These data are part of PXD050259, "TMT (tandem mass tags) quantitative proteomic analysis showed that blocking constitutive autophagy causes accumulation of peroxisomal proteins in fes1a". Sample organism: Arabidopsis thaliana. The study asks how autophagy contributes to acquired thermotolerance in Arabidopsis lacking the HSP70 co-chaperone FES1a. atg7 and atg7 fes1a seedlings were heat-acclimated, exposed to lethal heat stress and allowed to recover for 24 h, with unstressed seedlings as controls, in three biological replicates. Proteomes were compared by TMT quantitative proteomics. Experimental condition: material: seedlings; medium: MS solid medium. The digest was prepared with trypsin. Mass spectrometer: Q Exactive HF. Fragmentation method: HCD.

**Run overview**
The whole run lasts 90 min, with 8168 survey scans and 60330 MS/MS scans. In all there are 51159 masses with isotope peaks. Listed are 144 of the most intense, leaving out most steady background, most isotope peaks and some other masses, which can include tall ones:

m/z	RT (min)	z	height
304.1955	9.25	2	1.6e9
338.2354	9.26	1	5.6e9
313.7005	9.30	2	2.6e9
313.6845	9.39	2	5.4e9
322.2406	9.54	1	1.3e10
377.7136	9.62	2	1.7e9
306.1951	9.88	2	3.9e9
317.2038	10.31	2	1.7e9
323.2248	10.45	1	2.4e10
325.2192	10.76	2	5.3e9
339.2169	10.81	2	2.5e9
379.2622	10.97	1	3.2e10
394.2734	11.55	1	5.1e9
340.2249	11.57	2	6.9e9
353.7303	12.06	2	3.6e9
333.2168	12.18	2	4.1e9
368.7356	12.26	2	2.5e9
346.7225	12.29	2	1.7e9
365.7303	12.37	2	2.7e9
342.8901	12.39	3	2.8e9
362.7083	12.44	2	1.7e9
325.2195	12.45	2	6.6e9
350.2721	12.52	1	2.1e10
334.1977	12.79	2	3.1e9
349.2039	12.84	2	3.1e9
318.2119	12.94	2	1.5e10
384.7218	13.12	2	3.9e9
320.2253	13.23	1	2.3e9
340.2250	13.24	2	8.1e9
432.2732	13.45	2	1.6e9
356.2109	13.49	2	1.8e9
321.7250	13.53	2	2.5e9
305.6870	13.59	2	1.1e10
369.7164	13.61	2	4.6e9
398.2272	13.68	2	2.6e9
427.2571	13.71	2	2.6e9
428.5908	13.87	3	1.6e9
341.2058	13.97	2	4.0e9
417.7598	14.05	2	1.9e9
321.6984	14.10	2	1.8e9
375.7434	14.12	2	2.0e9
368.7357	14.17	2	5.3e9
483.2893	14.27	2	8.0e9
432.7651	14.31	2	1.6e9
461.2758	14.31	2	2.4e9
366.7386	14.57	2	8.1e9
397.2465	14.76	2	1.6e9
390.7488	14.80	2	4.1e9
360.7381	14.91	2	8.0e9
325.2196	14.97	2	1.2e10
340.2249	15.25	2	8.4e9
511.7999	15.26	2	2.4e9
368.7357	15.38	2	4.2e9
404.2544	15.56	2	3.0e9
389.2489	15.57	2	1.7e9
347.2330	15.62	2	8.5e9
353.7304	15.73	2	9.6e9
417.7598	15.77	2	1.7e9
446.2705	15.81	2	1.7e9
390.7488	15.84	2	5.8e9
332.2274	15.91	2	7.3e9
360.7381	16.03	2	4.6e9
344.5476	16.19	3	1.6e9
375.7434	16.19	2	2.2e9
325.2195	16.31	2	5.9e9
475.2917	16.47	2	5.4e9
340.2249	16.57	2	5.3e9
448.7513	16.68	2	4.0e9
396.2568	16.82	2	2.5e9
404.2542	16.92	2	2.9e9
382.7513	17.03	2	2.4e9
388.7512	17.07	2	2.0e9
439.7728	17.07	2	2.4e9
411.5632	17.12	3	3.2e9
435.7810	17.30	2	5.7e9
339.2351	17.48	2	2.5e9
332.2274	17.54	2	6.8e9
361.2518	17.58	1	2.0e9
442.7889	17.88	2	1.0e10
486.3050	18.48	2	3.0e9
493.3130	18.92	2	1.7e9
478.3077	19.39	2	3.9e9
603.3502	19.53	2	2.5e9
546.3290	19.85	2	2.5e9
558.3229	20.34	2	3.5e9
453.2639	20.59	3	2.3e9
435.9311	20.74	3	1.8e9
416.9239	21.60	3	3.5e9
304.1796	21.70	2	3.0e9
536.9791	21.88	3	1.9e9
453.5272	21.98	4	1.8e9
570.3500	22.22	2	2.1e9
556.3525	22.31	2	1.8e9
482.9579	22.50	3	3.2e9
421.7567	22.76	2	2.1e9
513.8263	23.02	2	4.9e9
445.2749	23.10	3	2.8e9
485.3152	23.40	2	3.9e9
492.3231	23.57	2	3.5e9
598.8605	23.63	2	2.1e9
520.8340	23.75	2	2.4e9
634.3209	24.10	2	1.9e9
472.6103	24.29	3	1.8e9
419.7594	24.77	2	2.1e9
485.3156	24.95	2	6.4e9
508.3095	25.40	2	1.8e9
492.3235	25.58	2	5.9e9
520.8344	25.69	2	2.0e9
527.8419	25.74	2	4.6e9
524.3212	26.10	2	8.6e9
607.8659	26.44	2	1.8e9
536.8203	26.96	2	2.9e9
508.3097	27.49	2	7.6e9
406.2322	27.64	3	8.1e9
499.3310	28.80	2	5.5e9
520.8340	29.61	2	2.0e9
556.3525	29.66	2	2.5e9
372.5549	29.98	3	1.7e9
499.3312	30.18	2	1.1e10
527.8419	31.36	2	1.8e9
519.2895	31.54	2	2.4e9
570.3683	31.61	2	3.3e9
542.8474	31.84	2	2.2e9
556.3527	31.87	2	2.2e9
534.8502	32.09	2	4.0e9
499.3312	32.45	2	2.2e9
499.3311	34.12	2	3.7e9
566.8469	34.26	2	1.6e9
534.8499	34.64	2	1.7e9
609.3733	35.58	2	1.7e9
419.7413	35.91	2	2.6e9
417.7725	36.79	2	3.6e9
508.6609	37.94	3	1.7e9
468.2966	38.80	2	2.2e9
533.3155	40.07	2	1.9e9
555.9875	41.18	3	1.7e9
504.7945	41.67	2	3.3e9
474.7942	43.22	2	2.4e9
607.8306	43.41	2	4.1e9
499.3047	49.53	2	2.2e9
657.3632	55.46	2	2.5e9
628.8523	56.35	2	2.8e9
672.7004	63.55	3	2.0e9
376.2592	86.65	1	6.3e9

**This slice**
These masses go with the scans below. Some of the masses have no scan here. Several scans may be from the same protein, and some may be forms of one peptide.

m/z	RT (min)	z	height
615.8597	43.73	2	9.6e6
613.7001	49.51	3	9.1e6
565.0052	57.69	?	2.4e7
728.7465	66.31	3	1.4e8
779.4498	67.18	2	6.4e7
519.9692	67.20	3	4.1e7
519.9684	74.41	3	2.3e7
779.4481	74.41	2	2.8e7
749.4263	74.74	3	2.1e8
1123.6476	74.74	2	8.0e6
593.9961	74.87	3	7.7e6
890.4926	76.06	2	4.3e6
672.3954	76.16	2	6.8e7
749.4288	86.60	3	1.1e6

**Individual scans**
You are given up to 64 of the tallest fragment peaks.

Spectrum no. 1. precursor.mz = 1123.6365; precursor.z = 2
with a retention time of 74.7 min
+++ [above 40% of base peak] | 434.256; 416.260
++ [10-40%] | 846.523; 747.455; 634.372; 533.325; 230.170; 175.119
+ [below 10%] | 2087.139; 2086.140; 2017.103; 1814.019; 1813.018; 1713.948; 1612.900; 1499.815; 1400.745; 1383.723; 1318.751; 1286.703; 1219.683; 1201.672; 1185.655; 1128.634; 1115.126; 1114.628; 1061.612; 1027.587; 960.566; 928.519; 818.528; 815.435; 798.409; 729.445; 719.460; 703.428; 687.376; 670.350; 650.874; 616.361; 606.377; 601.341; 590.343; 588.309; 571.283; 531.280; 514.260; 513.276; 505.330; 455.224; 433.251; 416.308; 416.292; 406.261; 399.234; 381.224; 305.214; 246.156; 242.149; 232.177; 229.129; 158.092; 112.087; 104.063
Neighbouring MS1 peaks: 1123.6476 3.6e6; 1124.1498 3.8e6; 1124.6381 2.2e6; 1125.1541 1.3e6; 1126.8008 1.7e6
Fragment matches:
112.087 imm. R-NH3
158.092 y1-NH3
175.119 y1
229.129 y2-NH3
242.149 internal-LQ
246.156 y2
305.214 cleaved tag
399.234 y4-NH3
406.261 a1
416.260 y4
434.256 b1
505.330 a2
513.276 y5-H2O
514.260 y5-NH3
533.325 b2
571.283 y6-NH3
588.309 y6
606.377 a3
616.361 b3-H2O
634.372 b3
670.350 y7-NH3
687.376 y7
719.460 a4
729.445 b4-H2O
747.455 b4
798.409 y8-NH3
815.435 y8
818.528 a5
846.523 b5
928.519 y9
960.566 b6
1027.587 y10
1061.612 b7
1114.628 precursor-H2O++
1115.126 precursor-NH3++
1128.634 y11
1185.655 y12
1201.672 b9-H2O
1219.683 b9
1286.703 y13
1318.751 b10
1383.723 y14-NH3
1400.745 y14
1499.815 y15
1612.900 y16
1713.948 y17
1813.018 y18
1814.019 y18 13C
Proposed sequence: [TMTpro]-EVTIVNTGTVLQVGDGIAR
Confidence in the match: 0.99
Competing matches: nothing close
Protein: ATP synthase subunit alpha, chloroplastic (atpA, P56757)

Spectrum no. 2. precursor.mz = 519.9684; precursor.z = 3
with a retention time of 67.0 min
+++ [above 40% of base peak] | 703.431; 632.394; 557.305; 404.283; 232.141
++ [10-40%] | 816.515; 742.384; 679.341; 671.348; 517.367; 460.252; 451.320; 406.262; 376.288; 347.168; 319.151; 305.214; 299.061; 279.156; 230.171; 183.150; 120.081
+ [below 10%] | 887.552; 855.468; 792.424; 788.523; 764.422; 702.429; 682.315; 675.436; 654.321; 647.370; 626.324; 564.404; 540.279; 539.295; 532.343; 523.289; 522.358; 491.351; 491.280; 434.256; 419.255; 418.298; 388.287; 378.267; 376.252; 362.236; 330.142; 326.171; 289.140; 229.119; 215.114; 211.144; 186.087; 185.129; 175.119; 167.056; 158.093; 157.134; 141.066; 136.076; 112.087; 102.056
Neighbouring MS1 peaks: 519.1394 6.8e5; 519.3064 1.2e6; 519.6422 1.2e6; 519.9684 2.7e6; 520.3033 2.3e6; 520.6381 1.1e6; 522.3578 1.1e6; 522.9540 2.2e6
Fragment matches:
112.087 imm. R-NH3
157.134 internal-AL-CO
158.093 y1-NH3
175.119 y1
183.150 internal-PI-CO
185.129 internal-AL
186.087 internal-AN
211.144 internal-PI
215.114 y2-NH3
229.119 internal-IN[Deamidated]
232.141 y2
279.156 y5++
305.214 cleaved tag
326.171 internal-PID
330.142 y3-NH3
347.168 y3
376.288 a1
404.283 b1
460.252 y4
517.367 b2
539.295 y5-H2O
540.279 y5-NH3
557.305 y5
632.394 b3
654.321 y6-NH3
671.348 y6
675.436 a4
703.431 b4
742.384 y7
788.523 a5
816.515 b5
855.468 y8
887.552 b6
Proposed sequence: [TMTpro]-VIN[Deamidated]ALANPIDGR
Confidence in the match: 0.99
Competing matches: nothing close
Protein: ATP synthase subunit alpha, chloroplastic (atpA, P56757)

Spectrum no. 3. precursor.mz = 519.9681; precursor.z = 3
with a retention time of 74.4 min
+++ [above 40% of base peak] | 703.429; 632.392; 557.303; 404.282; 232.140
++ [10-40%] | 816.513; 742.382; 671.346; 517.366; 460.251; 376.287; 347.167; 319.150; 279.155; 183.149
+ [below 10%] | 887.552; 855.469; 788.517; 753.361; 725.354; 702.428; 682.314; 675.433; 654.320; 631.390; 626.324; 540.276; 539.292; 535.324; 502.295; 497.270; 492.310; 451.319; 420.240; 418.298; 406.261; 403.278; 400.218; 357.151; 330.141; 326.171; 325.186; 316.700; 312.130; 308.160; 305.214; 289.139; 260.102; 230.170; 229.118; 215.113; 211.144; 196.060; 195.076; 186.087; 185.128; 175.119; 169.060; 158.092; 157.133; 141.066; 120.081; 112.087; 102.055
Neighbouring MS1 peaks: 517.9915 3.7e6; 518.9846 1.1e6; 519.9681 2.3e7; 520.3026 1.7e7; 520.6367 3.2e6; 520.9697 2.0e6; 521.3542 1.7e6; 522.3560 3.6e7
Same precursor as scan 2, but 7 min later. The peaks in common include scan 2's y2, y3, y4, y5, y5++, y6, y7 and y8.
Fragment matches:
112.087 imm. R-NH3
157.133 internal-AL-CO
158.092 y1-NH3
175.119 y1
183.149 internal-PI-CO
185.128 internal-AL
186.087 internal-AN
211.144 internal-PI
215.113 y2-NH3
229.118 internal-IN[Deamidated]
232.140 y2
279.155 y5++
305.214 cleaved tag
325.186 internal-NPI
326.171 internal-PID
330.141 y3-NH3
347.167 y3
376.287 a1
404.282 b1
460.251 y4
517.366 b2
539.292 y5-H2O
540.276 y5-NH3
557.303 y5
632.392 b3
654.320 y6-NH3
671.346 y6
675.433 a4
703.429 b4
725.354 y7-NH3
742.382 y7
788.517 a5
816.513 b5
855.469 y8
887.552 b6
Proposed sequence: [TMTpro]-VIN[Deamidated]ALANPIDGR
Confidence in the match: 0.99
Competing matches: nothing close
Protein: ATP synthase subunit alpha, chloroplastic (atpA, P56757)

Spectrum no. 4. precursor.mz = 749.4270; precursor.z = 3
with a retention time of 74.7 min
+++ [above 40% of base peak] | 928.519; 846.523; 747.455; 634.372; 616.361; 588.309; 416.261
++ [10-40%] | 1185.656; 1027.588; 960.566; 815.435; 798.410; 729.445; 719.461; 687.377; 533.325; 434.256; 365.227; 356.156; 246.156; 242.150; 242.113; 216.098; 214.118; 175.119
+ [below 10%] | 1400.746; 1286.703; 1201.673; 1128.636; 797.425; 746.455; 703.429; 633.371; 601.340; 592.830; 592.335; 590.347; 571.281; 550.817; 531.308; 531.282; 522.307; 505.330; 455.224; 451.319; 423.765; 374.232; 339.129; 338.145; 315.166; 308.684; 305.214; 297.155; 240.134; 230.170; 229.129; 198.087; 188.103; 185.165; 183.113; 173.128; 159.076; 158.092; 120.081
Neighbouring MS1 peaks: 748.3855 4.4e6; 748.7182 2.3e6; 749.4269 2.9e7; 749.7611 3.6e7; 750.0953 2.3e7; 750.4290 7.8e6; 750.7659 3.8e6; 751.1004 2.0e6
The same neutral mass as scan 1, at another charge and at about the same time. Recurring here: that scan's y7, y8, y9, y10, y11, y12, y13 and y14.
Fragment matches:
158.092 y1-NH3
159.076 internal-TG
175.119 y1
188.103 internal-NT-CO
198.087 internal-NT-H2O
214.118 internal-VN
216.098 internal-NT
229.129 y2-NH3
242.150 internal-LQ
246.156 y2
297.155 internal-VNT-H2O
305.214 cleaved tag
315.166 internal-VNT
416.261 y4
434.256 b1
505.330 a2
531.282 y5
533.325 b2
571.281 y6-NH3
588.309 y6
616.361 b3-H2O
634.372 b3
687.377 y7
719.461 a4
729.445 b4-H2O
747.455 b4
797.425 y8-H2O
798.410 y8-NH3
815.435 y8
846.523 b5
928.519 y9
960.566 b6
1027.588 y10
1128.636 y11
1185.656 y12
1201.673 b9-H2O
1286.703 y13
1400.746 y14
Proposed sequence: [TMTpro]-EVTIVNTGTVLQVGDGIAR
Confidence in the match: 0.99
Competing matches: nothing close
Protein: ATP synthase subunit alpha, chloroplastic (atpA, P56757)

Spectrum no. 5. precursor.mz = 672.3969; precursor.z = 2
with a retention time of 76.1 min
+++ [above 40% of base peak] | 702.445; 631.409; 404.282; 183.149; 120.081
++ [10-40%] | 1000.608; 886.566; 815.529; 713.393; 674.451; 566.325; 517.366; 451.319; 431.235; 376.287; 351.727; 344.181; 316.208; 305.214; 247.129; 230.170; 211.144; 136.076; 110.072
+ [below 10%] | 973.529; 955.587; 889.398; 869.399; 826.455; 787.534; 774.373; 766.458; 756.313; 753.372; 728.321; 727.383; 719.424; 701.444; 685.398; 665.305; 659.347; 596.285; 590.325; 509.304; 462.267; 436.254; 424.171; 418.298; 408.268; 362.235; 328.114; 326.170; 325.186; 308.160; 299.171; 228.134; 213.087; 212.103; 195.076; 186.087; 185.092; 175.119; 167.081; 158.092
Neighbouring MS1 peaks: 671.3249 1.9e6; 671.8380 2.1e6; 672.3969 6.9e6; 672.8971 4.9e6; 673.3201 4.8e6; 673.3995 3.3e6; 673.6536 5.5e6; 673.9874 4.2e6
Fragment matches:
158.092 internal-NA-CO
183.149 internal-PI-CO
186.087 internal-NA
211.144 internal-PI
212.103 internal-NP
228.134 internal-IN
247.129 y2
299.171 internal-INA
305.214 cleaved tag
325.186 internal-NPI
326.170 y3-H2O
344.181 y3
376.287 a1
404.282 b1
517.366 b2
631.409 b3
674.451 a4
702.445 b4
787.534 a5
815.529 b5
886.566 b6
1000.608 b7
Proposed sequence: [TMTpro]-VINALANPID
Confidence in the match: 0.99
Competing matches: nothing close
Protein: ATP synthase subunit alpha, chloroplastic (atpA, P56757)

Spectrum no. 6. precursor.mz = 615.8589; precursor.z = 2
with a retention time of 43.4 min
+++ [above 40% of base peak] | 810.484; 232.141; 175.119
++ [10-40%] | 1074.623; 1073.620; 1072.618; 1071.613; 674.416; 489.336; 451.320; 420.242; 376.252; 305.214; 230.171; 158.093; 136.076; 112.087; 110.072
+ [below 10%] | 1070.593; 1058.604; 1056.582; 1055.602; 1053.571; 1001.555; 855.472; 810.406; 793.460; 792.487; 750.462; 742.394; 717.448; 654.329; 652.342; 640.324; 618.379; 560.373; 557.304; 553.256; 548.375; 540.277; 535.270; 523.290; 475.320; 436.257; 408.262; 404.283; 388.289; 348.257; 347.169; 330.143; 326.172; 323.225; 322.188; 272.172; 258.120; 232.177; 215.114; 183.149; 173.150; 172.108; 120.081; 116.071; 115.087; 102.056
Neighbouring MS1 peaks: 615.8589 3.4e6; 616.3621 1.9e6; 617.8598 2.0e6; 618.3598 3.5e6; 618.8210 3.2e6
Compared with scan 3, this peptide measures about 327.18 Da lighter. Recurring here: scan 3's y1, y2, y3, y5 and y8. Shifted by that mass: scan 3's b4 to 376.252 (b1 here), b5 to 489.336 (b2 here), b6 to 560.373 (b3 here).
Fragment matches:
112.087 imm. R-NH3
158.093 y1-NH3
175.119 y1
215.114 y2-NH3
232.141 y2
305.214 cleaved tag
326.172 internal-PID
330.143 y3-NH3
347.169 y3
348.257 a1
376.252 b1
489.336 b2
540.277 y5-NH3
557.304 y5
560.373 b3
674.416 b4
855.472 y8
Proposed sequence: [TMTpro]-ALANPIDGR
Confidence in the match: 0.99
Competing matches: nothing close
Protein: ATP synthase subunit alpha, chloroplastic (atpA, P56757)

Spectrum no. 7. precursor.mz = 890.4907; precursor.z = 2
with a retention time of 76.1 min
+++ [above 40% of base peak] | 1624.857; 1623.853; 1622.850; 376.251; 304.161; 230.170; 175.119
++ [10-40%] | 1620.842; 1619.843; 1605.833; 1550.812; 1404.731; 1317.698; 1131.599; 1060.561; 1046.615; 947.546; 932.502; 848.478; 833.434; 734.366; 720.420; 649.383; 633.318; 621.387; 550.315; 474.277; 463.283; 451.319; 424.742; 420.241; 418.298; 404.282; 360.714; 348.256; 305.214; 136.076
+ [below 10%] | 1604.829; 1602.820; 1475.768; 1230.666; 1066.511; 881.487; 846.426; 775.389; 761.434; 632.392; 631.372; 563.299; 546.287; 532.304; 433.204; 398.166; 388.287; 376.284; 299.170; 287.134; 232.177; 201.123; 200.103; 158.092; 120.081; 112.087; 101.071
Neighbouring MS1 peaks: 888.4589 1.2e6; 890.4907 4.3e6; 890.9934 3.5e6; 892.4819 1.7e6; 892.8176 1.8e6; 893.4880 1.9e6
Fragment matches:
101.071 imm. Q
112.087 imm. R-NH3
158.092 y1-NH3
175.119 y1
200.103 internal-AQ
201.123 internal-VT
287.134 y2-NH3
299.170 internal-VAQ
304.161 y2
305.214 cleaved tag
348.256 a1
376.251 b1
433.204 y3
463.283 b2
532.304 b3-H2O
546.287 y4
550.315 b3
621.387 a4
631.372 b4-H2O
633.318 y5
649.383 b4
720.420 b5
734.366 y6
833.434 y7
848.478 b6
881.487 precursor-H2O++
932.502 y8
947.546 b7
1046.615 b8
1060.561 y9
1131.599 y10
1230.666 y11
1317.698 y12
1404.731 y13
Proposed sequence: [TMTpro]-ASSVAQVVTSLQ[Deamidated]ER
Confidence in the match: 0.99
Competing matches: nothing close
Protein: ATP synthase subunit alpha, chloroplastic (atpA, P56757)

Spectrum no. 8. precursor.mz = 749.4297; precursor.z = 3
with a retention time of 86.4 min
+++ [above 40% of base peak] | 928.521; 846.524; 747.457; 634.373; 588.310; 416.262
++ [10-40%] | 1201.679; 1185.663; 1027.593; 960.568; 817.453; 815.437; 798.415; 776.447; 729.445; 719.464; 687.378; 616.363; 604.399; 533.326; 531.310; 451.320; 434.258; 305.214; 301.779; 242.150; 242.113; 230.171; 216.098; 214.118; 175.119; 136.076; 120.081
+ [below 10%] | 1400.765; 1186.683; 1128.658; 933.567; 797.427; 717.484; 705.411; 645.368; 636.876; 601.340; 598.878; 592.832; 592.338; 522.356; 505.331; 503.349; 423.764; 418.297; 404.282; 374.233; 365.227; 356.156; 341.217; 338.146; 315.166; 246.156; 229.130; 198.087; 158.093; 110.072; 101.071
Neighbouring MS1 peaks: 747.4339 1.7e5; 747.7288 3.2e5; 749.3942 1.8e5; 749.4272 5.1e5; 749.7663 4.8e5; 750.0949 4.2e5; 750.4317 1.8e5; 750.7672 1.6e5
The same precursor as scan 4, but 12 min later. The peaks in common include scan 4's y2, y4, y6, y7, y8, y9, y10 and y12.
Fragment matches:
101.071 imm. Q
158.093 y1-NH3
175.119 y1
198.087 internal-NT-H2O
214.118 internal-VN
216.098 internal-NT
229.130 y2-NH3
242.150 internal-LQ
246.156 y2
305.214 cleaved tag
315.166 internal-VNT
341.217 internal-VLQ
416.262 y4
434.258 b1
505.331 a2
533.326 b2
588.310 y6
616.363 b3-H2O
634.373 b3
687.378 y7
719.464 a4
729.445 b4-H2O
747.457 b4
797.427 y8-H2O
798.415 y8-NH3
815.437 y8
846.524 b5
928.521 y9
960.568 b6
1027.593 y10
1185.663 y12
1201.679 b9-H2O
Proposed sequence: [TMTpro]-EVTIVNTGTVLQVGDGIAR
Confidence in the match: 0.99
Competing matches: nothing close
Protein: ATP synthase subunit alpha, chloroplastic (atpA, P56757)

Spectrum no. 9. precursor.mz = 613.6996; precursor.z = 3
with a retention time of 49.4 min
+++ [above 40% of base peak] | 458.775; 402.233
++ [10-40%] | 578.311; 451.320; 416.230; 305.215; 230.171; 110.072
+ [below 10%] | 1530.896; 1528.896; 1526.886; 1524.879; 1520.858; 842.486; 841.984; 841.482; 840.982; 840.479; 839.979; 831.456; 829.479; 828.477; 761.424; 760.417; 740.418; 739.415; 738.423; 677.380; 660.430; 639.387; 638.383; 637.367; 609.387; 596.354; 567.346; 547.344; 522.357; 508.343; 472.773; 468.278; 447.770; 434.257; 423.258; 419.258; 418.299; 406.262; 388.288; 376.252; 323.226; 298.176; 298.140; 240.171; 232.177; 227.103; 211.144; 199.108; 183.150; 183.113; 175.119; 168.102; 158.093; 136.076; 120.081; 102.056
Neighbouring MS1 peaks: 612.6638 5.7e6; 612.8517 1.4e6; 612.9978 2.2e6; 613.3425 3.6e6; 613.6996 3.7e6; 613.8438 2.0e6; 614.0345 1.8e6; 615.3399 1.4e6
Fragment matches:
102.056 imm. E
305.215 cleaved tag
406.262 a1
434.257 b1
447.770 y5++
451.320 y1
508.343 y2
547.344 b2
609.387 y3
660.430 b3
738.423 y4
Proposed sequence: [TMTpro]-ELIIGDRQ[Deamidated]TGK[TMTpro]
Confidence in the match: 0.45
Competing matches: [TMTpro]-ELLIGDRQ[Deamidated]TGK[TMTpro] (0.45)
Protein: ATP synthase subunit alpha, chloroplastic (atpA, P56757)

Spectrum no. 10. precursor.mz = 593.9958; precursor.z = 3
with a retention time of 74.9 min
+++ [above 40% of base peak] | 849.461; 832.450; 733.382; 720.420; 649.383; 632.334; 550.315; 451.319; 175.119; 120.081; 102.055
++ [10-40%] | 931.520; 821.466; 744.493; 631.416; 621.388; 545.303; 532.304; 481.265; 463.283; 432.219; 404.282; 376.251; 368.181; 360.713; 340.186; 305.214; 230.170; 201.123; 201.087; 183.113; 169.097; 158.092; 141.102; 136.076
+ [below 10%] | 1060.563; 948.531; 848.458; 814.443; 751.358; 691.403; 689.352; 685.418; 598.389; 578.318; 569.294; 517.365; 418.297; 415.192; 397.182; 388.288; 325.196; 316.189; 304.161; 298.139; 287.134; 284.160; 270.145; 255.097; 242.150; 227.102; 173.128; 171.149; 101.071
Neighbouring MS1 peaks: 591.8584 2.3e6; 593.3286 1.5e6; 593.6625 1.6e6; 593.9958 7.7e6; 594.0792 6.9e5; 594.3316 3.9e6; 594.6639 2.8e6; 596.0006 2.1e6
Same neutral mass as scan 7, in a different charge state. A modification may sit on another residue here, which would move the fragments between the two sites. Shared peaks include that scan's b1, b2, b3, b4, b5, y1, y2 and y9.
Fragment matches:
101.071 imm. Q
102.055 imm. E
158.092 y1-NH3
173.128 internal-VT-CO
175.119 y1
183.113 internal-VT-H2O
201.087 internal-AQ[Deamidated]
201.123 internal-VT
242.150 internal-LQ
287.134 y2-NH3
304.161 y2
305.214 cleaved tag
376.251 b1
415.192 y3-NH3
432.219 y3
463.283 b2
532.304 b3-H2O
545.303 y4
550.315 b3
621.388 a4
632.334 y5
649.383 b4
720.420 b5
733.382 y6
814.443 y7-H2O
821.466 a6
832.450 y7
849.461 b6
931.520 y8
948.531 b7
1060.563 y9
Proposed sequence: [TMTpro]-ASSVAQ[Deamidated]VVTSLQER
Confidence in the match: 0.99
Competing matches: nothing close
Protein: ATP synthase subunit alpha, chloroplastic (atpA, P56757)

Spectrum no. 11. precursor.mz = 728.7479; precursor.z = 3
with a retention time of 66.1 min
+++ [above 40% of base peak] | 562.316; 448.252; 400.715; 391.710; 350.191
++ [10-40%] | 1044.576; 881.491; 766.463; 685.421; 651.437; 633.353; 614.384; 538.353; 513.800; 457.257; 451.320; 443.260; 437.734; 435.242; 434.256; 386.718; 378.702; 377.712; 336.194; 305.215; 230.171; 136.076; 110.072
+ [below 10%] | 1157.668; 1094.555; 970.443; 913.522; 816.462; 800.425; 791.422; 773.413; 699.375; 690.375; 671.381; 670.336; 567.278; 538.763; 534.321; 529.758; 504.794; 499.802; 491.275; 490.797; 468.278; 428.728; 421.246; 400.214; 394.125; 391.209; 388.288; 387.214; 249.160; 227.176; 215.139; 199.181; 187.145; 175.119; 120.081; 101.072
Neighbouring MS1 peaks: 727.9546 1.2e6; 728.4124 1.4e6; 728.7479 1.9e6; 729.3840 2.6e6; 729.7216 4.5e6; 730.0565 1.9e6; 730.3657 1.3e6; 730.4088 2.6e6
Fragment matches:
101.072 imm. Q
110.072 imm. H
136.076 imm. Y
187.145 internal-TL-CO
199.181 internal-LI-CO
215.139 internal-TL
227.176 internal-LI
305.215 cleaved tag
350.191 b3++
391.710 b4-H2O++
394.125 internal-YDD
400.715 b4++
434.256 b1
448.252 b5-H2O++
451.320 y1
457.257 b5++
504.794 b6-H2O++
513.800 b6++
534.321 a2
538.353 y2
562.316 b2
651.437 y3
671.381 a3
699.375 b3
766.463 y4
800.425 b4
881.491 y5
Proposed sequence: [TMTpro]-EQHTLIIYDDLSK[TMTpro] picked at isotope +1
Confidence in the match: 0.99
Competing matches: nothing close
Protein: ATP synthase subunit alpha, chloroplastic (atpA, P56757)

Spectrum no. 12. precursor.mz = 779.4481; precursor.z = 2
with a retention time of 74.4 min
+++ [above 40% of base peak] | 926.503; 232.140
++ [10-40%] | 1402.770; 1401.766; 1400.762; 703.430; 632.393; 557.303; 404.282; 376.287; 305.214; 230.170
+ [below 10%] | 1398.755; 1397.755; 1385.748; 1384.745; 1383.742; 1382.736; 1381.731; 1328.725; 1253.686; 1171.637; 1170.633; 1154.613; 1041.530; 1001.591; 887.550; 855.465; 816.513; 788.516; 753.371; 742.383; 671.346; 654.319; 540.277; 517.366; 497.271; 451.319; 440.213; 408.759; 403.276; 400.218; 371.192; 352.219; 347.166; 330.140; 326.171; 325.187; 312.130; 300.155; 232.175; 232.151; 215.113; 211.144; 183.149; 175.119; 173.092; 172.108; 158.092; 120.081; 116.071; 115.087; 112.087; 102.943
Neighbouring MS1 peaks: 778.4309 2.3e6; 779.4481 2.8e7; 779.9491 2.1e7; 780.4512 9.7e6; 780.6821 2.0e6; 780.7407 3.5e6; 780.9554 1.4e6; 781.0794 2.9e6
Same neutral mass as scan 3, in a different charge state and at about the same time. Shared peaks include scan 3's b6, y1, y2, y3, y5, y6, y7 and y8.
Fragment matches:
112.087 imm. R-NH3
158.092 y1-NH3
175.119 y1
183.149 internal-PI-CO
211.144 internal-PI
215.113 y2-NH3
232.140 y2
300.155 internal-IN[Deamidated]A
305.214 cleaved tag
325.187 internal-NPI
326.171 internal-PID
330.140 y3-NH3
347.166 y3
371.192 internal-N[Deamidated]ALA
376.287 a1
404.282 b1
440.213 internal-NPID
517.366 b2
540.277 y5-NH3
557.303 y5
632.393 b3
654.319 y6-NH3
671.346 y6
703.430 b4
742.383 y7
788.516 a5
816.513 b5
855.465 y8
887.550 b6
926.503 y9
1001.591 b7
1041.530 y10
1154.613 y11
Proposed sequence: [TMTpro]-VIN[Deamidated]ALANPIDGR
Confidence in the match: 0.99
Competing matches: nothing close
Protein: ATP synthase subunit alpha, chloroplastic (atpA, P56757)

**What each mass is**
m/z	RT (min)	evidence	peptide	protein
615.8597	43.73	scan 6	[TMTpro]-ALANPIDGR	atpA
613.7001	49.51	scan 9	[TMTpro]-ELIIGDRQ[Deamidated]TGK[TMTpro] (I or L uncertain)	atpA
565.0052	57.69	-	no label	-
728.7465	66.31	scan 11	[TMTpro]-EQHTLIIYDDLSK[TMTpro] picked at isotope +1	atpA
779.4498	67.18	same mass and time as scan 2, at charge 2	[TMTpro]-VIN[Deamidated]ALANPIDGR	atpA
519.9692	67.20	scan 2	[TMTpro]-VIN[Deamidated]ALANPIDGR	atpA
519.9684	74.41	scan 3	[TMTpro]-VIN[Deamidated]ALANPIDGR	atpA
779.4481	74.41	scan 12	[TMTpro]-VIN[Deamidated]ALANPIDGR	atpA
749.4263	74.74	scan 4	[TMTpro]-EVTIVNTGTVLQVGDGIAR	atpA
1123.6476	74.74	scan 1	[TMTpro]-EVTIVNTGTVLQVGDGIAR	atpA
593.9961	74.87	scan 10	[TMTpro]-ASSVAQ[Deamidated]VVTSLQER	atpA
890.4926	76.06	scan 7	[TMTpro]-ASSVAQVVTSLQ[Deamidated]ER	atpA
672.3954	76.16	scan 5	[TMTpro]-VINALANPID	atpA
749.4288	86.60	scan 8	[TMTpro]-EVTIVNTGTVLQVGDGIAR	atpA

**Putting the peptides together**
- Scans 1, 2, 3, 4, 5, 6, 7, 8, 9, 10, 11 and 12: 7 peptides of ATP synthase subunit alpha, chloroplastic (atpA, P56757). These scans cover residues 23-41, 108-119, 166-176, 203-216 and 254-266 of its 507 residues.